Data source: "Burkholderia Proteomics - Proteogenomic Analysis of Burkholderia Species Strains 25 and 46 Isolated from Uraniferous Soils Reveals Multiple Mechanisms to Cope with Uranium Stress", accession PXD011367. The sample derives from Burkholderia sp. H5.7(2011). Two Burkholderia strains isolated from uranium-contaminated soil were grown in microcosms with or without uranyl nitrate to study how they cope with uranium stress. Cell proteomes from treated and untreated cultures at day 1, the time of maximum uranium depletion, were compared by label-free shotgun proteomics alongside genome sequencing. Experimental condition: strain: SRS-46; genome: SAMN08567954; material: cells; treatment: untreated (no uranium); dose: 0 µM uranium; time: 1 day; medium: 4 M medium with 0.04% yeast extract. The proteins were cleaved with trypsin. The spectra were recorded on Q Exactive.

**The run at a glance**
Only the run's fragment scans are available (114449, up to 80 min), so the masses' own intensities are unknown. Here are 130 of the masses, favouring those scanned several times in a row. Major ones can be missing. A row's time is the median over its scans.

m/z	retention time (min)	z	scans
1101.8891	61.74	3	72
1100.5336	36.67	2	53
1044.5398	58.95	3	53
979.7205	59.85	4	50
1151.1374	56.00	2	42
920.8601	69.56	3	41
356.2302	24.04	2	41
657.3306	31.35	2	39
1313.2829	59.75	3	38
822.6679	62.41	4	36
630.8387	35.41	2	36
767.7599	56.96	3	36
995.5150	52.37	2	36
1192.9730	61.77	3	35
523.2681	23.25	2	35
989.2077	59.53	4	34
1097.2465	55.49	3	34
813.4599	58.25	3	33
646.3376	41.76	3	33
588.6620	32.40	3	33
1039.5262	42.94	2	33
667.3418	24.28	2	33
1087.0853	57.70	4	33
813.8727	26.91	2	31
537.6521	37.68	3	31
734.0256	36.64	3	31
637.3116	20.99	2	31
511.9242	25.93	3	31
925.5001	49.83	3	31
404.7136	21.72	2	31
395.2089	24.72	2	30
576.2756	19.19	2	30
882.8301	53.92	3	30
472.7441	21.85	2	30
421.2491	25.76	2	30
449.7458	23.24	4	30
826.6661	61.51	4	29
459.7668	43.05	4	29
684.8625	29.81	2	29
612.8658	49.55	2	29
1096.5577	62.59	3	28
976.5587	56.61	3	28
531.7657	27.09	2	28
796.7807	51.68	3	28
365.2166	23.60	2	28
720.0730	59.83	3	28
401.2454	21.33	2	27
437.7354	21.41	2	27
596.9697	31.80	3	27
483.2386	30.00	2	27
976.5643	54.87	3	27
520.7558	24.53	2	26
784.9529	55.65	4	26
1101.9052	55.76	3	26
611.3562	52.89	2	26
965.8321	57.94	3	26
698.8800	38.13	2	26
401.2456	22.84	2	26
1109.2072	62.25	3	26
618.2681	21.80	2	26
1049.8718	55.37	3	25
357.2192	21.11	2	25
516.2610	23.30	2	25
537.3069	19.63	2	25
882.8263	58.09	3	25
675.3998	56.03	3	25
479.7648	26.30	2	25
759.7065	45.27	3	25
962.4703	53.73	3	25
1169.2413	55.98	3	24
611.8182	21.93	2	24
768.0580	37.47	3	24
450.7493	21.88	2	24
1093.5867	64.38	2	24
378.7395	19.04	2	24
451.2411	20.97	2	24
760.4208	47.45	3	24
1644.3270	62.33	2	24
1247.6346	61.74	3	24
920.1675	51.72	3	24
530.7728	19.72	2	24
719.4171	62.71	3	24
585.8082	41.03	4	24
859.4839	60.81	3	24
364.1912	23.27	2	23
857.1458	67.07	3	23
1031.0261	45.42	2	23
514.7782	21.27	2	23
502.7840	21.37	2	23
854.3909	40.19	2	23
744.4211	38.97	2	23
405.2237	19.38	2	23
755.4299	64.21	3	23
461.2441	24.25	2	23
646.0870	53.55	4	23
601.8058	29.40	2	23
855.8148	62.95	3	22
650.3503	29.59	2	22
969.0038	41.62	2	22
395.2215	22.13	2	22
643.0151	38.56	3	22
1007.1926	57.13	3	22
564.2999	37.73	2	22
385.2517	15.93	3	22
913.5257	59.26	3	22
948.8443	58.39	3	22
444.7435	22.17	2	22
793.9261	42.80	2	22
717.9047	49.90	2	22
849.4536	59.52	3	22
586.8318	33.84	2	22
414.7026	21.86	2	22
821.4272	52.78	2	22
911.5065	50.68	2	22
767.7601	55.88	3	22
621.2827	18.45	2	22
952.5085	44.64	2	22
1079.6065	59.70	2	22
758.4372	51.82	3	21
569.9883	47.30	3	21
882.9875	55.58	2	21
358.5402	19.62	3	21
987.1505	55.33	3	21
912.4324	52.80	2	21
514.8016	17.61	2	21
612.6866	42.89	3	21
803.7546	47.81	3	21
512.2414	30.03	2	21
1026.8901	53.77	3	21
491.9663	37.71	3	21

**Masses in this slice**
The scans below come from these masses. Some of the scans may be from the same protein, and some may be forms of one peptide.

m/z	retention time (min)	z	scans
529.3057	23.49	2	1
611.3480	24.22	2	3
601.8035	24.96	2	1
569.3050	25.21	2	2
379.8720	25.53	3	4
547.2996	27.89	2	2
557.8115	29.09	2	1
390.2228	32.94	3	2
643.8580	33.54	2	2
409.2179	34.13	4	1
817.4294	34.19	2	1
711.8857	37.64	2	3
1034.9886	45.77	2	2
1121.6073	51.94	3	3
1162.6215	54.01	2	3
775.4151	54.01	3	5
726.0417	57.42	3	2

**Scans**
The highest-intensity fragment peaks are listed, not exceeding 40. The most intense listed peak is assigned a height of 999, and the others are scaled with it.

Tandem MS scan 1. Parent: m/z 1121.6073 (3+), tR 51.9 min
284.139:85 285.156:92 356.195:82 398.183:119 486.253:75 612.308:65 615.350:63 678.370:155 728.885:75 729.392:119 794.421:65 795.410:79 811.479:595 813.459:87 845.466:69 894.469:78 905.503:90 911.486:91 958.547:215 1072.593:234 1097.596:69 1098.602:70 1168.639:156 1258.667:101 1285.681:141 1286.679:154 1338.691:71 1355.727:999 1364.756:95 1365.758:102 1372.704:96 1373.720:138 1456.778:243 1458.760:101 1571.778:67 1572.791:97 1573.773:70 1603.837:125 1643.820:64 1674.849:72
Putative peptide: NLGAQQTVVKEPVGPVAAFTPWNFPVNQVVR
Est. probability: 99%
Source protein: NAD-dependent succinate-semialdehyde dehydrogenase (CO711_28865, A0AAQ0JFL8, Burkholderia cepacia)
Marked peaks:
m/z 284.139: int(PW)
m/z 285.156: b3
m/z 356.195: b4
m/z 398.183: int(PWN)
m/z 612.308: b6
m/z 615.350: y5
m/z 678.370: y11++
m/z 728.885: y12++
m/z 729.392: y12++ isotope
m/z 794.421: b8-H2O
m/z 795.410: b8-NH3
m/z 811.479: y7
m/z 894.469: b9-NH3
m/z 911.486: b9
m/z 958.547: y8
m/z 1072.593: y9
m/z 1168.639: b11
m/z 1258.667: y10
m/z 1338.691: y11-NH3
m/z 1355.727: y11
m/z 1364.756: b13
m/z 1365.758: b13 isotope
m/z 1456.778: y12
m/z 1603.837: y13
m/z 1674.849: y14

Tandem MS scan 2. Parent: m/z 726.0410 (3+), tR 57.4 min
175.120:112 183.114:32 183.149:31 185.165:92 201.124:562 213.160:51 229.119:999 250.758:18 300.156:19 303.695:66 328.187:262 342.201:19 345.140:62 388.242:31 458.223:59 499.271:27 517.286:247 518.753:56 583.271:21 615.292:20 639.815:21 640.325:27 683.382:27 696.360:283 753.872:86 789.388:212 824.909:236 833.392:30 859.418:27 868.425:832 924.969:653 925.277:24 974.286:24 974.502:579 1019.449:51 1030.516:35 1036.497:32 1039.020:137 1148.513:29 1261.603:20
Putative peptide: VEVLSAADIIEWFADEGRR
Est. probability: 99%
Source protein: NAD-dependent succinate-semialdehyde dehydrogenase (CO711_28865, A0AAQ0JFL8, Burkholderia cepacia)
Marked peaks:
m/z 175.120: y1
m/z 185.165: int(VL-CO)
m/z 201.124: a2
m/z 213.160: int(VL)
m/z 229.119: b2
m/z 300.156: int(ADI)
m/z 328.187: b3
m/z 342.201: int(EVL)
m/z 345.140: int(SAAD)
m/z 388.242: y3
m/z 499.271: y4-H2O
m/z 517.286: y4
m/z 518.753: y8++
m/z 583.271: y9++
m/z 615.292: y5-NH3
m/z 639.815: y10++
m/z 696.360: y11++
m/z 753.872: y12++
m/z 789.388: y13++
m/z 824.909: y14++
m/z 833.392: y7-NH3
m/z 859.418: y15-H2O++
m/z 868.425: y15++
m/z 924.969: y16++
m/z 974.502: y17++
m/z 1030.516: y18-NH3++
m/z 1036.497: y8
m/z 1039.020: y18++
m/z 1148.513: y9-NH3
m/z 1261.603: y10-NH3

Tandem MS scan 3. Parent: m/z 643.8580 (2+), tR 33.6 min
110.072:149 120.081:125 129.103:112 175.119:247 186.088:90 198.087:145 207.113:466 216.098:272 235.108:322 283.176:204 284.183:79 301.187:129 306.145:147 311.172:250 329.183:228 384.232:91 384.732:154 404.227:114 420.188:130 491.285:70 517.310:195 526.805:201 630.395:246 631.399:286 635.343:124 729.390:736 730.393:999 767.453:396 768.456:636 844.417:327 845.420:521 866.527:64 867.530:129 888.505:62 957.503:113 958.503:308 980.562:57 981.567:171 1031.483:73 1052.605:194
Putative peptide: SFANVHLLTQR selected as M+1
Est. probability: 99%
Source protein: NAD-dependent succinate-semialdehyde dehydrogenase (CO711_28865, A0AAQ0JFL8, Burkholderia cepacia)
Marked peaks:
m/z 110.072: Imm-H
m/z 120.081: Imm-F
m/z 175.119: y1
m/z 207.113: a2
m/z 235.108: b2
m/z 306.145: b3
m/z 384.232: y6++
m/z 384.732: y6++ isotope
m/z 404.227: y3
m/z 420.188: b4
m/z 517.310: y4
m/z 630.395: y5
m/z 631.399: y5 isotope
m/z 767.453: y6
m/z 768.456: y6 isotope
m/z 866.527: y7
m/z 867.530: y7 isotope
m/z 980.562: y8
m/z 981.567: y8 isotope

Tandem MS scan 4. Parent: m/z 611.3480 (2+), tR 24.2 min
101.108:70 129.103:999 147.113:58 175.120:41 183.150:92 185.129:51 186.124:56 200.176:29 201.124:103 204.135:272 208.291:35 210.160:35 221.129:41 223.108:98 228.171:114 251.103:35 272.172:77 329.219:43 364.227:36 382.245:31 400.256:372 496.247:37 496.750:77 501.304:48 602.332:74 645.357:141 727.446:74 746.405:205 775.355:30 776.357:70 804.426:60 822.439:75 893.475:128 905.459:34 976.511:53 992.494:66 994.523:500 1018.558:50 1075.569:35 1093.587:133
Putative peptide: KVTFTGSTPVGK
Est. probability: 99%
Source protein: NAD-dependent succinate-semialdehyde dehydrogenase (CO711_28865, A0AAQ0JFL8, Burkholderia cepacia)
Marked peaks:
m/z 101.108: a1
m/z 129.103: y1-H2O
m/z 147.113: y1
m/z 186.124: y2-H2O
m/z 200.176: a2
m/z 201.124: int(VT)
m/z 204.135: y2
m/z 210.160: b2-H2O
m/z 228.171: b2
m/z 329.219: b3
m/z 382.245: y4-H2O
m/z 400.256: y4
m/z 501.304: y5
m/z 645.357: y7
m/z 746.405: y8
m/z 804.426: b8-H2O
m/z 822.439: b8
m/z 893.475: y9
m/z 976.511: y10-H2O
m/z 994.523: y10
m/z 1018.558: b10
m/z 1093.587: y11

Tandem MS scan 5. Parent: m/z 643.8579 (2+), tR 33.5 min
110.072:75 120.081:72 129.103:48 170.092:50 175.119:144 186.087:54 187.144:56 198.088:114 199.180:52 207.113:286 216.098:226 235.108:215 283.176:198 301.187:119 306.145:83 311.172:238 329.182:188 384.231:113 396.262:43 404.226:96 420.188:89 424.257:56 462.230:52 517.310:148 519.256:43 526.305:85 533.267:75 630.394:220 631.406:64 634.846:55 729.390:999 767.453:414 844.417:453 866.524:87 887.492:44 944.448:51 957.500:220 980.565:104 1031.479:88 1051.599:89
Putative peptide: SFANVHLLTQR selected as M+1
Est. probability: 99%
Source protein: NAD-dependent succinate-semialdehyde dehydrogenase (CO711_28865, A0AAQ0JFL8, Burkholderia cepacia)
Marked peaks:
m/z 110.072: Imm-H
m/z 120.081: Imm-F
m/z 175.119: y1
m/z 186.087: int(AN)
m/z 207.113: a2
m/z 235.108: b2
m/z 306.145: b3
m/z 384.231: y6++
m/z 404.226: y3
m/z 420.188: b4
m/z 517.310: y4
m/z 519.256: b5
m/z 526.305: y9++
m/z 630.394: y5
m/z 634.846: p-NH3++
m/z 767.453: y6
m/z 866.524: y7
m/z 980.565: y8
m/z 1051.599: y9

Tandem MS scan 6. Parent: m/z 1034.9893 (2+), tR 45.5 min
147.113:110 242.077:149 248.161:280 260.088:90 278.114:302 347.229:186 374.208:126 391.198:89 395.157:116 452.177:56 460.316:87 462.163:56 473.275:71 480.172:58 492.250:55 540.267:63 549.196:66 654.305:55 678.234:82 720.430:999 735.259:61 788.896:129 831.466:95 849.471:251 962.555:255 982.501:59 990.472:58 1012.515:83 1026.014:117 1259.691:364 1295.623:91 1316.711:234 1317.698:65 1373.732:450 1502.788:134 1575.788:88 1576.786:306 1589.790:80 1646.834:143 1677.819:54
Putative peptide: DSGYGSEGGPEALEPYLVTK
Est. probability: 99%
Source protein: NAD-dependent succinate-semialdehyde dehydrogenase (CO711_28865, A0AAQ0JFL8, Burkholderia cepacia)
Marked peaks:
m/z 147.113: y1
m/z 242.077: b3-H2O
m/z 248.161: y2
m/z 260.088: b3
m/z 278.114: int(GYG)
m/z 347.229: y3
m/z 374.208: int(PYL)
m/z 452.177: a5
m/z 460.316: y4
m/z 462.163: b5-H2O
m/z 473.275: int(PYLV)
m/z 480.172: b5
m/z 540.267: int(PEALE)
m/z 549.196: b6-H2O
m/z 678.234: b7-H2O
m/z 720.430: y6
m/z 735.259: b8-H2O
m/z 831.466: y7-H2O
m/z 849.471: y7
m/z 962.555: y8
m/z 1259.691: y11
m/z 1316.711: y12
m/z 1373.732: y13
m/z 1502.788: y14
m/z 1646.834: y16

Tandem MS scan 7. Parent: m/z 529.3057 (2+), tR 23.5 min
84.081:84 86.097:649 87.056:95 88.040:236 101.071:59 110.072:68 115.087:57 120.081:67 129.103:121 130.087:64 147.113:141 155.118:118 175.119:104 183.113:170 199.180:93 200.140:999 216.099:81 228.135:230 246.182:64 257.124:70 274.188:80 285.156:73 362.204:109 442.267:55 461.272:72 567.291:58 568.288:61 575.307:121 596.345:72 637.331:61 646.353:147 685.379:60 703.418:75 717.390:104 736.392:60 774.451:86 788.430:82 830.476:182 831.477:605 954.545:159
Putative peptide: NLGAQQTVVK
Est. probability: 90%
Source protein: NAD-dependent succinate-semialdehyde dehydrogenase (CO711_28865, A0AAQ0JFL8, Burkholderia cepacia)
Marked peaks:
m/z 84.081: Imm-K-NH3
m/z 86.097: Imm-L/I
m/z 87.056: a1
m/z 101.071: Imm-Q
m/z 129.103: y1-H2O
m/z 130.087: y1-NH3
m/z 147.113: y1
m/z 200.140: a2
m/z 228.135: b2
m/z 246.182: y2
m/z 257.124: int(QQ)
m/z 285.156: b3
m/z 830.476: y8

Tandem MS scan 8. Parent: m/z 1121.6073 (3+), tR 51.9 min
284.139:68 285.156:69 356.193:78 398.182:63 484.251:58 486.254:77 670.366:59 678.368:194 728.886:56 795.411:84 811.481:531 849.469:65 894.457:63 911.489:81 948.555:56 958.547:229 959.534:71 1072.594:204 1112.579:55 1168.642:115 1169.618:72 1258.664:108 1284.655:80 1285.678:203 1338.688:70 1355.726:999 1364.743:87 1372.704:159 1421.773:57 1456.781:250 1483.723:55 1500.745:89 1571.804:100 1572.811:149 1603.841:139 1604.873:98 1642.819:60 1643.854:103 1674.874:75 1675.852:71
The same precursor as scan 1 and at about the same time. Recurring here: that scan's y9, y10, y11, y11++, y12, y12++, y13 and y14.
Putative peptide: NLGAQQTVVKEPVGPVAAFTPWNFPVNQVVR
Est. probability: 99%
Source protein: NAD-dependent succinate-semialdehyde dehydrogenase (CO711_28865, A0AAQ0JFL8, Burkholderia cepacia)
Marked peaks:
m/z 284.139: int(PW)
m/z 285.156: b3
m/z 356.193: b4
m/z 398.182: int(PWN)
m/z 484.251: b5
m/z 678.368: y11++
m/z 728.886: y12++
m/z 795.411: b8-NH3
m/z 811.481: y7
m/z 894.457: b9-NH3
m/z 911.489: b9
m/z 958.547: y8
m/z 1072.594: y9
m/z 1168.642: b11
m/z 1258.664: y10
m/z 1338.688: y11-NH3
m/z 1355.726: y11
m/z 1364.743: b13
m/z 1421.773: b14
m/z 1456.781: y12
m/z 1603.841: y13
m/z 1674.874: y14

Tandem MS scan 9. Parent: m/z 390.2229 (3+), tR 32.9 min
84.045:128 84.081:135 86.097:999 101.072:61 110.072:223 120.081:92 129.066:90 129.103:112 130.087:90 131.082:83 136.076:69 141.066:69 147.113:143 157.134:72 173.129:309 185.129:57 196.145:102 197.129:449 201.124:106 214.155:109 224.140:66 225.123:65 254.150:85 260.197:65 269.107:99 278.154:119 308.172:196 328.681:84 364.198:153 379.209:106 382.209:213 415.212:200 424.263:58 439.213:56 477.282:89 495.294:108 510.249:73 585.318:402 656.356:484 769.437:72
Putative peptide: QLASLAGLHMK
Est. probability: 99%
Source protein: NAD-dependent succinate-semialdehyde dehydrogenase (CO711_28865, A0AAQ0JFL8, Burkholderia cepacia)
Marked peaks:
m/z 84.045: Imm-Q-NH3
m/z 84.081: Imm-K-NH3
m/z 86.097: Imm-L/I
m/z 101.072: a1
m/z 110.072: Imm-H
m/z 129.066: int(AG)
m/z 129.103: y1-H2O
m/z 130.087: y1-NH3
m/z 147.113: y1
m/z 157.134: int(LA-CO)
m/z 173.129: int(SL-CO)
m/z 185.129: int(LA)
m/z 201.124: int(SL)
m/z 214.155: a2
m/z 224.140: b2-H2O
m/z 225.123: b2-NH3
m/z 269.107: int(HM)
m/z 278.154: y2
m/z 308.172: int(GLH)
m/z 328.681: y6++
m/z 379.209: int(AGLH)
m/z 382.209: b4-H2O
m/z 415.212: y3
m/z 439.213: int(GLHM)
m/z 495.294: b5-H2O
m/z 585.318: y5
m/z 656.356: y6
m/z 769.437: y7

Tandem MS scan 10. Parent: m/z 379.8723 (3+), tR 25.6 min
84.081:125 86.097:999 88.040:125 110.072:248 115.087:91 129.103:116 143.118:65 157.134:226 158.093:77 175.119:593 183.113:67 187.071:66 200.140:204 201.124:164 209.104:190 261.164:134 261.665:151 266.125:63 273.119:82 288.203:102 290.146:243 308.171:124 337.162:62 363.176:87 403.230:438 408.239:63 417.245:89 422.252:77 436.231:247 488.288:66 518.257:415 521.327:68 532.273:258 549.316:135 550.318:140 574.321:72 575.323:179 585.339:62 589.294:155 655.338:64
Putative peptide: VAHAGIADLDR
Est. probability: 99%
Source protein: NAD-dependent succinate-semialdehyde dehydrogenase (CO711_28865, A0AAQ0JFL8, Burkholderia cepacia)
Marked peaks:
m/z 86.097: Imm-L/I
m/z 88.040: Imm-D
m/z 110.072: Imm-H
m/z 143.118: a2
m/z 158.093: y1-NH3
m/z 175.119: y1
m/z 187.071: int(AD)
m/z 209.104: int(AH)
m/z 266.125: int(HAG)
m/z 273.119: y2-NH3
m/z 290.146: y2
m/z 308.171: b3
m/z 337.162: int(AHAG)
m/z 403.230: y3
m/z 436.231: b5
m/z 518.257: y4
m/z 549.316: b6
m/z 589.294: y5

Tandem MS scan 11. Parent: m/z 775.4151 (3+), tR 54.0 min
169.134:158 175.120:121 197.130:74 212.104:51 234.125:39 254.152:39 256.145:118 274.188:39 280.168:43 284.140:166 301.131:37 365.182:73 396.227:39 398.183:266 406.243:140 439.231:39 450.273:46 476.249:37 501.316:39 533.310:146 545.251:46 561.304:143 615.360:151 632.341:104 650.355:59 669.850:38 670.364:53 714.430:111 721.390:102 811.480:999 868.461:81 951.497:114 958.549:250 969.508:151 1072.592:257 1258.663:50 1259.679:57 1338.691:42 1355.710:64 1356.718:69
Against scan 1, this peptide measures about 1038.58 Da lighter. Shared peaks include scan 1's y5, y7, y8, y9 and y10.
Putative peptide: EPVGPVAAFTPWNFPVNQVVR
Est. probability: 99%
Source protein: NAD-dependent succinate-semialdehyde dehydrogenase (CO711_28865, A0AAQ0JFL8, Burkholderia cepacia)
Marked peaks:
m/z 169.134: int(PV-CO)
m/z 175.120: y1
m/z 197.130: int(PV)
m/z 254.152: int(PVG)
m/z 256.145: int(PW-CO)
m/z 274.188: y2
m/z 284.140: int(PW)
m/z 301.131: int(WN)
m/z 365.182: b4-H2O
m/z 398.183: int(PWN)
m/z 406.243: y7++
m/z 439.231: int(PVNQ)
m/z 450.273: int(PVGPV)
m/z 501.316: y4
m/z 545.251: int(PWNF)
m/z 561.304: b6-H2O
m/z 615.360: y5
m/z 632.341: b7-H2O
m/z 650.355: b7
m/z 669.850: y11-NH3++
m/z 714.430: y6
m/z 721.390: b8
m/z 811.480: y7
m/z 868.461: b9
m/z 951.497: b10-H2O
m/z 958.549: y8
m/z 969.508: b10
m/z 1072.592: y9
m/z 1258.663: y10
m/z 1338.691: y11-NH3

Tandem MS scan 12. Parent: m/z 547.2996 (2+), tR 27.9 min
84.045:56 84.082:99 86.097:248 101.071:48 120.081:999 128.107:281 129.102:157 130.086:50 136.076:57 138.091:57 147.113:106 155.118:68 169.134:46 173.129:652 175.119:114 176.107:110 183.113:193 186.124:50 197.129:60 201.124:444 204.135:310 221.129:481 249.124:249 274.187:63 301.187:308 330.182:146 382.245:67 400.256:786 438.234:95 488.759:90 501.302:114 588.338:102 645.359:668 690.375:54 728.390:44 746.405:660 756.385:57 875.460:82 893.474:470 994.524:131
Compared with scan 4, this peptide measures about 128.10 Da lighter. The peaks in common include that scan's y1, y2, y4, y5, y7, y8, y9 and y10. Moved by the same mass: scan 4's b3 to 201.124 (b2 here).
Putative peptide: VTFTGSTPVGK
Est. probability: 99%
Source protein: NAD-dependent succinate-semialdehyde dehydrogenase (CO711_28865, A0AAQ0JFL8, Burkholderia cepacia)
Marked peaks:
m/z 84.082: Imm-K-NH3
m/z 120.081: Imm-F
m/z 129.102: y1-H2O
m/z 130.086: y1-NH3
m/z 147.113: y1
m/z 169.134: int(PV-CO)
m/z 173.129: a2
m/z 183.113: b2-H2O
m/z 186.124: y2-H2O
m/z 197.129: int(PV)
m/z 201.124: b2
m/z 204.135: y2
m/z 221.129: int(TF-CO)
m/z 249.124: int(TF)
m/z 330.182: b3-H2O
m/z 382.245: y4-H2O
m/z 400.256: y4
m/z 438.234: y9-H2O++
m/z 488.759: y10-H2O++
m/z 501.302: y5
m/z 588.338: y6
m/z 645.359: y7
m/z 728.390: y8-H2O
m/z 746.405: y8
m/z 875.460: y9-H2O
m/z 893.474: y9
m/z 994.524: y10

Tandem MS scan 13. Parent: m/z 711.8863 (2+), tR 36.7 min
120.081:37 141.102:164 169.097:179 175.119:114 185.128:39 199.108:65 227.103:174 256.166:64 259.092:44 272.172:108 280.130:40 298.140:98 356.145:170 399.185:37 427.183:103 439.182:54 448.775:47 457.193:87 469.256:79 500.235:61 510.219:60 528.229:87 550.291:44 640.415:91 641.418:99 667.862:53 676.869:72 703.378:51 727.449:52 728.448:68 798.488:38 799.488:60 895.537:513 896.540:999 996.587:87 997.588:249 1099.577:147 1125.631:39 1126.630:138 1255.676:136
Putative peptide: APEETPASPAALLR
Est. probability: 99%
Source protein: NAD-dependent succinate-semialdehyde dehydrogenase (CO711_28865, A0AAQ0JFL8, Burkholderia cepacia)
Marked peaks:
m/z 141.102: a2
m/z 169.097: b2
m/z 175.119: y1
m/z 256.166: int(AAL)
m/z 280.130: b3-H2O
m/z 298.140: b3
m/z 356.145: int(PEE)
m/z 399.185: a4
m/z 427.183: b4
m/z 457.193: int(PEET)
m/z 500.235: a5
m/z 510.219: b5-H2O
m/z 528.229: b5
m/z 640.415: y6
m/z 703.378: p-NH3++
m/z 727.449: y7
m/z 798.488: y8
m/z 895.537: y9
m/z 996.587: y10
m/z 1125.631: y11

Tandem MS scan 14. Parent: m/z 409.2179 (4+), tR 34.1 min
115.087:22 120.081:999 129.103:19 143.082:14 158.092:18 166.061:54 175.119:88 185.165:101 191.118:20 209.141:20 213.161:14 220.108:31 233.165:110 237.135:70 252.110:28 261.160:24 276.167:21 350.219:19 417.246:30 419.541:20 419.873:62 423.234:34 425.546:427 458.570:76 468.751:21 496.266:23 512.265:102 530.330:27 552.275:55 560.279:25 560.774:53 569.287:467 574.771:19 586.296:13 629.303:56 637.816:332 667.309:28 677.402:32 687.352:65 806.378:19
Putative peptide: FLVHNSIRDEFTR
Est. probability: 99%
Source protein: NAD-dependent succinate-semialdehyde dehydrogenase (CO711_28865, A0AAQ0JFL8, Burkholderia cepacia)
Marked peaks:
m/z 120.081: Imm-F
m/z 158.092: y1-NH3
m/z 175.119: y1
m/z 185.165: int(LV-CO)
m/z 209.141: int(VH-CO)
m/z 213.161: int(LV)
m/z 233.165: a2
m/z 237.135: int(VH)
m/z 252.110: int(HN)
m/z 261.160: b2
m/z 276.167: y2
m/z 350.219: int(LVH)
m/z 423.234: y3
m/z 425.546: y10+++
m/z 458.570: y11+++
m/z 468.751: y7++
m/z 496.266: y12+++
m/z 512.265: y8++
m/z 552.275: y4
m/z 560.279: y9-H2O++
m/z 560.774: y9-NH3++
m/z 569.287: y9++
m/z 629.303: y10-NH3++
m/z 637.816: y10++
m/z 667.309: y5
m/z 687.352: y11++
m/z 806.378: y6-NH3

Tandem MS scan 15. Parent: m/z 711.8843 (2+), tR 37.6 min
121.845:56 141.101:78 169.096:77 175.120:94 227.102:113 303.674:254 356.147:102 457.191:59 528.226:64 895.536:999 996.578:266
The same precursor as scan 13. Shared peaks include that scan's b2, b5, y1, y9 and y10.
Putative peptide: APEETPASPAALLR
Est. probability: 90%
Source protein: NAD-dependent succinate-semialdehyde dehydrogenase (CO711_28865, A0AAQ0JFL8, Burkholderia cepacia)
Marked peaks:
m/z 141.101: a2
m/z 169.096: b2
m/z 175.120: y1
m/z 227.102: int(PE)
m/z 457.191: int(PEET)
m/z 528.226: b5
m/z 895.536: y9
m/z 996.578: y10

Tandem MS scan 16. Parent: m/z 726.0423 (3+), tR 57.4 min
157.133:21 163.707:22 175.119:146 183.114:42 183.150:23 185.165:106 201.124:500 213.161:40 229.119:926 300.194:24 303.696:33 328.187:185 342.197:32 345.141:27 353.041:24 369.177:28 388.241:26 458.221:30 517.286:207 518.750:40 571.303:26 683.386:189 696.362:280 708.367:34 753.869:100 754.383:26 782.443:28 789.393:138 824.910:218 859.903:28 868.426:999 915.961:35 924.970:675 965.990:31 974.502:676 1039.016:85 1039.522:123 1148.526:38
The same precursor as scan 2 and at about the same time. Shared peaks include scan 2's y11++, y12++, y13++, y14++, y15++, y16++, y17++ and y18++.
Putative peptide: VEVLSAADIIEWFADEGRR
Est. probability: 99%
Source protein: NAD-dependent succinate-semialdehyde dehydrogenase (CO711_28865, A0AAQ0JFL8, Burkholderia cepacia)
Marked peaks:
m/z 175.119: y1
m/z 185.165: int(VL-CO)
m/z 201.124: a2
m/z 213.161: int(VL)
m/z 229.119: b2
m/z 300.194: a3
m/z 328.187: b3
m/z 345.141: int(SAAD)
m/z 388.241: y3
m/z 517.286: y4
m/z 518.750: y8++
m/z 696.362: y11++
m/z 753.869: y12++
m/z 789.393: y13++
m/z 824.910: y14++
m/z 859.903: y15-NH3++
m/z 868.426: y15++
m/z 915.961: y16-H2O++
m/z 924.970: y16++
m/z 965.990: y17-NH3++
m/z 974.502: y17++
m/z 1039.016: y18++
m/z 1039.522: y18++ isotope
m/z 1148.526: y9-NH3

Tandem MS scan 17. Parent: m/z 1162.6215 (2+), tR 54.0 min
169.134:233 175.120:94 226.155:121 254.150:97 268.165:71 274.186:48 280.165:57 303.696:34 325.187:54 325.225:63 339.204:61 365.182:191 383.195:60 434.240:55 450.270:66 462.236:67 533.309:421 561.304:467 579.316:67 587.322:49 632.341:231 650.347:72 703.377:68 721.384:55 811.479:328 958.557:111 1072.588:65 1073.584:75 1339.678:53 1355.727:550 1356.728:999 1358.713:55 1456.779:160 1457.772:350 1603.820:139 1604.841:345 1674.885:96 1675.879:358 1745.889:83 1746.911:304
The same neutral mass as scan 11, at another charge and at about the same time. Recurring here: scan 11's b7, b8, y1, y2, y7, y8 and y9.
Putative peptide: EPVGPVAAFTPWNFPVNQVVR
Est. probability: 99%
Source protein: NAD-dependent succinate-semialdehyde dehydrogenase (CO711_28865, A0AAQ0JFL8, Burkholderia cepacia)
Marked peaks:
m/z 175.120: y1
m/z 254.150: int(PVG)
m/z 268.165: int(PVA)
m/z 274.186: y2
m/z 325.187: int(GPVA)
m/z 339.204: int(PVAA)
m/z 365.182: b4-H2O
m/z 383.195: b4
m/z 450.270: int(PVGPV)
m/z 462.236: b5-H2O
m/z 561.304: b6-H2O
m/z 579.316: b6
m/z 587.322: int(PVAAFT)
m/z 632.341: b7-H2O
m/z 650.347: b7
m/z 703.377: b8-H2O
m/z 721.384: b8
m/z 811.479: y7
m/z 958.557: y8
m/z 1072.588: y9
m/z 1073.584: y9 isotope
m/z 1355.727: y11
m/z 1456.779: y12
m/z 1603.820: y13
m/z 1674.885: y14
m/z 1745.889: y15

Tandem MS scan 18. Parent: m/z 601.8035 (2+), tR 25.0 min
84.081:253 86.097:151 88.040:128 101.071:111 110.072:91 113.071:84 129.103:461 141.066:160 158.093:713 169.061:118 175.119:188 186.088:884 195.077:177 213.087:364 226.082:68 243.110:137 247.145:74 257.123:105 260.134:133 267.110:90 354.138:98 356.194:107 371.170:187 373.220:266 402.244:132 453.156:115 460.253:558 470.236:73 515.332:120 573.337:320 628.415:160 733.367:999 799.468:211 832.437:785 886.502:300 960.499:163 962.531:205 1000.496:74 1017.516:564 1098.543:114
Putative peptide: NAGQVC[Carbamidomethyl]ISPTR
Est. probability: 99%
Source protein: NAD-dependent succinate-semialdehyde dehydrogenase (CO711_28865, A0AAQ0JFL8, Burkholderia cepacia)
Marked peaks:
m/z 86.097: Imm-L/I
m/z 101.071: Imm-Q
m/z 158.093: a2
m/z 169.061: b2-NH3
m/z 175.119: y1
m/z 186.088: b2
m/z 226.082: b3-NH3
m/z 243.110: b3
m/z 257.123: int(AGQ)
m/z 354.138: b4-NH3
m/z 356.194: y3-NH3
m/z 371.170: b4
m/z 373.220: y3
m/z 460.253: y4
m/z 470.236: b5
m/z 573.337: y5
m/z 733.367: y6
m/z 832.437: y7
m/z 960.499: y8
m/z 1000.496: y9-NH3
m/z 1017.516: y9

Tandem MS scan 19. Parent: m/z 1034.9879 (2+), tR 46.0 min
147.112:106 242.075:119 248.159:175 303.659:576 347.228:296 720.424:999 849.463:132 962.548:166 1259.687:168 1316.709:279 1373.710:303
Same precursor as scan 6. The peaks in common include that scan's y2, y3, y6, y7, y8, y11, y12 and y13.
Putative peptide: DSGYGSEGGPEALEPYLVTK
Est. probability: 90%
Source protein: NAD-dependent succinate-semialdehyde dehydrogenase (CO711_28865, A0AAQ0JFL8, Burkholderia cepacia)
Marked peaks:
m/z 147.112: y1
m/z 242.075: b3-H2O
m/z 248.159: y2
m/z 347.228: y3
m/z 720.424: y6
m/z 849.463: y7
m/z 962.548: y8
m/z 1259.687: y11
m/z 1316.709: y12
m/z 1373.710: y13

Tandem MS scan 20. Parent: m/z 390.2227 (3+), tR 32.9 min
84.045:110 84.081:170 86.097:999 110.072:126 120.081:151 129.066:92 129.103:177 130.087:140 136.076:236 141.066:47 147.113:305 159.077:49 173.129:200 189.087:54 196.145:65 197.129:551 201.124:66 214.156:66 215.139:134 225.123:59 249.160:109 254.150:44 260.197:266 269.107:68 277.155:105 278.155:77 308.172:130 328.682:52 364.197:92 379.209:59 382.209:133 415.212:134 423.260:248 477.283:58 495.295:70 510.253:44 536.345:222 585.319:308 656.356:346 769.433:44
The same precursor as scan 9 and at about the same time. Shared peaks include scan 9's y1, y2, y3, y5, y6, y6++ and y7.
Putative peptide: QLASLAGLHMK
Est. probability: 99%
Source protein: NAD-dependent succinate-semialdehyde dehydrogenase (CO711_28865, A0AAQ0JFL8, Burkholderia cepacia)
Marked peaks:
m/z 84.045: Imm-Q-NH3
m/z 84.081: Imm-K-NH3
m/z 86.097: Imm-L/I
m/z 110.072: Imm-H
m/z 129.066: int(AG)
m/z 129.103: y1-H2O
m/z 130.087: y1-NH3
m/z 141.066: int(AS-H2O)
m/z 147.113: y1
m/z 159.077: int(AS)
m/z 173.129: int(SL-CO)
m/z 201.124: int(SL)
m/z 214.156: a2
m/z 225.123: b2-NH3
m/z 269.107: int(HM)
m/z 278.155: y2
m/z 308.172: int(GLH)
m/z 328.682: y6++
m/z 379.209: int(AGLH)
m/z 382.209: b4-H2O
m/z 415.212: y3
m/z 495.295: b5-H2O
m/z 585.319: y5
m/z 656.356: y6
m/z 769.433: y7

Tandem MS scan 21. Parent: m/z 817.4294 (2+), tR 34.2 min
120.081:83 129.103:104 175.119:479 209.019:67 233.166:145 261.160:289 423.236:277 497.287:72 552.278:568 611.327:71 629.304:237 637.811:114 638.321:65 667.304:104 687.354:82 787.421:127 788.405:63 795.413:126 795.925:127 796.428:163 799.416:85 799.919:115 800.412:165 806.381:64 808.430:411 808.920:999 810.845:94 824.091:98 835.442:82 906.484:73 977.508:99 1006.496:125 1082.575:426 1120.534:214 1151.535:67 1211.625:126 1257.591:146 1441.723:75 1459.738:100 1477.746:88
Same neutral mass as scan 14, at another charge and at about the same time. The peaks in common include that scan's b2, y1, y3, y4, y5, y10++ and y11++.
Putative peptide: FLVHNSIRDEFTR
Est. probability: 99%
Source protein: NAD-dependent succinate-semialdehyde dehydrogenase (CO711_28865, A0AAQ0JFL8, Burkholderia cepacia)
Marked peaks:
m/z 120.081: Imm-F
m/z 175.119: y1
m/z 233.166: a2
m/z 261.160: b2
m/z 423.236: y3
m/z 497.287: b4
m/z 552.278: y4
m/z 611.327: b5
m/z 629.304: y10-NH3++
m/z 637.811: y10++
m/z 667.304: y5
m/z 687.354: y11++
m/z 806.381: y6-NH3
m/z 808.430: p-H2O++
m/z 808.920: p-NH3++
m/z 1006.496: y8-NH3
m/z 1082.575: b9
m/z 1120.534: y9-NH3
m/z 1211.625: b10
m/z 1257.591: y10-NH3
m/z 1441.723: b12-H2O
m/z 1459.738: b12

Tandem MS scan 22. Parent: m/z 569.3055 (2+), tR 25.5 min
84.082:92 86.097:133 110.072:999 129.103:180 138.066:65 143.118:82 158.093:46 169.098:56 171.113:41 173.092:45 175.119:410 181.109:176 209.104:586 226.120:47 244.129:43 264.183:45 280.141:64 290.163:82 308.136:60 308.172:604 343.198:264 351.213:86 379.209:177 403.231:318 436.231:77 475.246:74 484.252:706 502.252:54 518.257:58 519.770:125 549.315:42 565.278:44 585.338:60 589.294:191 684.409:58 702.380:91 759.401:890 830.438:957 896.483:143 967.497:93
The same neutral mass as scan 10, at another charge and at about the same time. The peaks in common include scan 10's b3, b5, b6, y1, y3, y4 and y5.
Putative peptide: VAHAGIADLDR
Est. probability: 99%
Source protein: NAD-dependent succinate-semialdehyde dehydrogenase (CO711_28865, A0AAQ0JFL8, Burkholderia cepacia)
Marked peaks:
m/z 86.097: Imm-L/I
m/z 110.072: Imm-H
m/z 143.118: a2
m/z 158.093: y1-NH3
m/z 171.113: b2
m/z 175.119: y1
m/z 181.109: int(AH-CO)
m/z 209.104: int(AH)
m/z 280.141: int(AHA)
m/z 290.163: b3-H2O
m/z 308.172: b3
m/z 351.213: a4
m/z 379.209: b4
m/z 403.231: y3
m/z 436.231: b5
m/z 475.246: y9-H2O++
m/z 484.252: y9++
m/z 518.257: y4
m/z 519.770: y10++
m/z 549.315: b6
m/z 589.294: y5
m/z 702.380: y6
m/z 759.401: y7
m/z 830.438: y8
m/z 967.497: y9

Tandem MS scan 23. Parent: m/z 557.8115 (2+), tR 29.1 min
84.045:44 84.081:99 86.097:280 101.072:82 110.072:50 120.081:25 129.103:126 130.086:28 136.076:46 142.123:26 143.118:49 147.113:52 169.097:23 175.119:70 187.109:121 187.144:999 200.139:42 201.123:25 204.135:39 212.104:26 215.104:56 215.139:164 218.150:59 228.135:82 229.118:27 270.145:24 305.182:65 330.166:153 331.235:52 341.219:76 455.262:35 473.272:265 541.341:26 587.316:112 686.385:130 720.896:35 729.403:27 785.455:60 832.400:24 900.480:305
Putative peptide: TIDVVNPATGK
Est. probability: 99%
Source protein: NAD-dependent succinate-semialdehyde dehydrogenase (CO711_28865, A0AAQ0JFL8, Burkholderia cepacia)
Marked peaks:
m/z 84.081: Imm-K-NH3
m/z 86.097: Imm-L/I
m/z 129.103: y1-H2O
m/z 130.086: y1-NH3
m/z 147.113: y1
m/z 169.097: int(PA)
m/z 187.109: y2-NH3
m/z 187.144: a2
m/z 201.123: int(ID-CO)
m/z 204.135: y2
m/z 212.104: int(NP)
m/z 215.104: int(DV)
m/z 215.139: b2
m/z 228.135: y5-H2O++
m/z 229.118: int(ID)
m/z 270.145: int(PAT)
m/z 305.182: y3
m/z 330.166: b3
m/z 455.262: y5-H2O
m/z 473.272: y5
m/z 587.316: y6
m/z 686.385: y7
m/z 785.455: y8
m/z 900.480: y9

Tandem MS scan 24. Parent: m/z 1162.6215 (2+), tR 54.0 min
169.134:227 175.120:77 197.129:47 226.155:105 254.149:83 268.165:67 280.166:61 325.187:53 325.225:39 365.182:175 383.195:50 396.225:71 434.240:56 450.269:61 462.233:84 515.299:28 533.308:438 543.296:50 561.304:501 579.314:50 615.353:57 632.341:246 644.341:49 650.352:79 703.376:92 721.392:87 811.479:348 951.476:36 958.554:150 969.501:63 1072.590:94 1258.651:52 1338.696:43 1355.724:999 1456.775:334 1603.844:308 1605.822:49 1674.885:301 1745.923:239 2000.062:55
The same precursor as scan 17 and at about the same time. The peaks in common include scan 17's y7, y8, y9, y11, y12, y13, y14 and y15.
Putative peptide: EPVGPVAAFTPWNFPVNQVVR
Est. probability: 99%
Source protein: NAD-dependent succinate-semialdehyde dehydrogenase (CO711_28865, A0AAQ0JFL8, Burkholderia cepacia)
Marked peaks:
m/z 169.134: int(PV-CO)
m/z 175.120: y1
m/z 197.129: int(PV)
m/z 254.149: int(PVG)
m/z 268.165: int(PVA)
m/z 325.187: int(GPVA)
m/z 365.182: b4-H2O
m/z 383.195: b4
m/z 450.269: int(PVGPV)
m/z 462.233: b5-H2O
m/z 561.304: b6-H2O
m/z 579.314: b6
m/z 615.353: y5
m/z 632.341: b7-H2O
m/z 650.352: b7
m/z 703.376: b8-H2O
m/z 721.392: b8
m/z 811.479: y7
m/z 958.554: y8
m/z 969.501: b10
m/z 1072.590: y9
m/z 1258.651: y10
m/z 1338.696: y11-NH3
m/z 1355.724: y11
m/z 1456.775: y12
m/z 1603.844: y13
m/z 1674.885: y14
m/z 1745.923: y15

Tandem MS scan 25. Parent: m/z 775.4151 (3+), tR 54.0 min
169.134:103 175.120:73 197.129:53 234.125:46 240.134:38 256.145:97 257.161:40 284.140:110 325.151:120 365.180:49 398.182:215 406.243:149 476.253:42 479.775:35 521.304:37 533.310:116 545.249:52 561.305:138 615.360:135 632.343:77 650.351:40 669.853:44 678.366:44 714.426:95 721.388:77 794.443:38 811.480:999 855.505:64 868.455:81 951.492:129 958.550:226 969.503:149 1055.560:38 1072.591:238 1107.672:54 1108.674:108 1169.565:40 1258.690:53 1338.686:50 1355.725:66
Same precursor as scan 11 and at about the same time. Recurring here: that scan's b10, y1, y5, y6, y7, y7++, y8 and y9.
Putative peptide: EPVGPVAAFTPWNFPVNQVVR
Est. probability: 99%
Source protein: NAD-dependent succinate-semialdehyde dehydrogenase (CO711_28865, A0AAQ0JFL8, Burkholderia cepacia)
Marked peaks:
m/z 169.134: int(PV-CO)
m/z 175.120: y1
m/z 197.129: int(PV)
m/z 256.145: int(PW-CO)
m/z 257.161: y2-NH3
m/z 284.140: int(PW)
m/z 365.180: b4-H2O
m/z 398.182: int(PWN)
m/z 406.243: y7++
m/z 479.775: y8++
m/z 545.249: int(PWNF)
m/z 561.305: b6-H2O
m/z 615.360: y5
m/z 632.343: b7-H2O
m/z 650.351: b7
m/z 669.853: y11-NH3++
m/z 678.366: y11++
m/z 714.426: y6
m/z 721.388: b8
m/z 811.480: y7
m/z 868.455: b9
m/z 951.492: b10-H2O
m/z 958.550: y8
m/z 969.503: b10
m/z 1055.560: y9-NH3
m/z 1072.591: y9
m/z 1338.686: y11-NH3
m/z 1355.725: y11

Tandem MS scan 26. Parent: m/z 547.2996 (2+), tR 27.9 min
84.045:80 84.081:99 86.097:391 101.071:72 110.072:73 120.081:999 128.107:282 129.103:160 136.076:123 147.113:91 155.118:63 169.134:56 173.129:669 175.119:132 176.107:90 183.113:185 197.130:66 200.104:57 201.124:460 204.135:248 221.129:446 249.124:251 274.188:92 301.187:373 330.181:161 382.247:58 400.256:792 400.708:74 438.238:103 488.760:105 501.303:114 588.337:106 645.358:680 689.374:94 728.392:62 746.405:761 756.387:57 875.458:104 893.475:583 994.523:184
Same precursor as scan 12 and at about the same time. Recurring here: that scan's y2, y4, y5, y6, y7, y8, y9 and y10.
Putative peptide: VTFTGSTPVGK
Est. probability: 99%
Source protein: NAD-dependent succinate-semialdehyde dehydrogenase (CO711_28865, A0AAQ0JFL8, Burkholderia cepacia)
Marked peaks:
m/z 84.081: Imm-K-NH3
m/z 120.081: Imm-F
m/z 129.103: y1-H2O
m/z 147.113: y1
m/z 169.134: int(PV-CO)
m/z 173.129: a2
m/z 183.113: b2-H2O
m/z 197.130: int(PV)
m/z 201.124: b2
m/z 204.135: y2
m/z 221.129: int(TF-CO)
m/z 249.124: int(TF)
m/z 330.181: b3-H2O
m/z 382.247: y4-H2O
m/z 400.256: y4
m/z 438.238: y9-H2O++
m/z 488.760: y10-H2O++
m/z 501.303: y5
m/z 588.337: y6
m/z 645.358: y7
m/z 728.392: y8-H2O
m/z 746.405: y8
m/z 875.458: y9-H2O
m/z 893.475: y9
m/z 994.523: y10

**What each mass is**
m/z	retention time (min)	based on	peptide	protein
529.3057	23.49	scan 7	NLGAQQTVVK	NAD-dependent succinate-semialdehyde dehydrogenase (A0AAQ0JFL8)
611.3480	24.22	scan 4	KVTFTGSTPVGK	NAD-dependent succinate-semialdehyde dehydrogenase (A0AAQ0JFL8)
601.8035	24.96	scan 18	NAGQVC[Carbamidomethyl]ISPTR	NAD-dependent succinate-semialdehyde dehydrogenase (A0AAQ0JFL8)
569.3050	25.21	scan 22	VAHAGIADLDR	NAD-dependent succinate-semialdehyde dehydrogenase (A0AAQ0JFL8)
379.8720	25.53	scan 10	VAHAGIADLDR	NAD-dependent succinate-semialdehyde dehydrogenase (A0AAQ0JFL8)
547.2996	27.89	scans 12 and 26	VTFTGSTPVGK	NAD-dependent succinate-semialdehyde dehydrogenase (A0AAQ0JFL8)
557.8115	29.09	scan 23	TIDVVNPATGK	NAD-dependent succinate-semialdehyde dehydrogenase (A0AAQ0JFL8)
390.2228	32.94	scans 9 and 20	QLASLAGLHMK	NAD-dependent succinate-semialdehyde dehydrogenase (A0AAQ0JFL8)
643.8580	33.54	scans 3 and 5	SFANVHLLTQR selected as M+1	NAD-dependent succinate-semialdehyde dehydrogenase (A0AAQ0JFL8)
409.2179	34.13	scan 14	FLVHNSIRDEFTR	NAD-dependent succinate-semialdehyde dehydrogenase (A0AAQ0JFL8)
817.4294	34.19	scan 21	FLVHNSIRDEFTR	NAD-dependent succinate-semialdehyde dehydrogenase (A0AAQ0JFL8)
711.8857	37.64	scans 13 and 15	APEETPASPAALLR	NAD-dependent succinate-semialdehyde dehydrogenase (A0AAQ0JFL8)
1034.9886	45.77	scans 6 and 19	DSGYGSEGGPEALEPYLVTK	NAD-dependent succinate-semialdehyde dehydrogenase (A0AAQ0JFL8)
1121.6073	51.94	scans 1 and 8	NLGAQQTVVKEPVGPVAAFTPWNFPVNQVVR	NAD-dependent succinate-semialdehyde dehydrogenase (A0AAQ0JFL8)
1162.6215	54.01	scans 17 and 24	EPVGPVAAFTPWNFPVNQVVR	NAD-dependent succinate-semialdehyde dehydrogenase (A0AAQ0JFL8)
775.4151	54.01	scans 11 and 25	EPVGPVAAFTPWNFPVNQVVR	NAD-dependent succinate-semialdehyde dehydrogenase (A0AAQ0JFL8)
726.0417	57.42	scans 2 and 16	VEVLSAADIIEWFADEGRR	NAD-dependent succinate-semialdehyde dehydrogenase (A0AAQ0JFL8)

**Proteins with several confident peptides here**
- Scans 1, 2, 3, 4, 5, 6, 7, 8, 9, 10, 11, 12, 13, 14, 15, 16, 17, 18, 19, 20, 21, 22, 23, 24, 25 and 26: 14 peptides of NAD-dependent succinate-semialdehyde dehydrogenase (CO711_28865, A0AAQ0JFL8, Burkholderia cepacia). These scans cover residues 25-35, 40-50, 105-123, 133-163, 179-192, 226-248, 282-305, 420-430 and 455-474 of its 481 residues.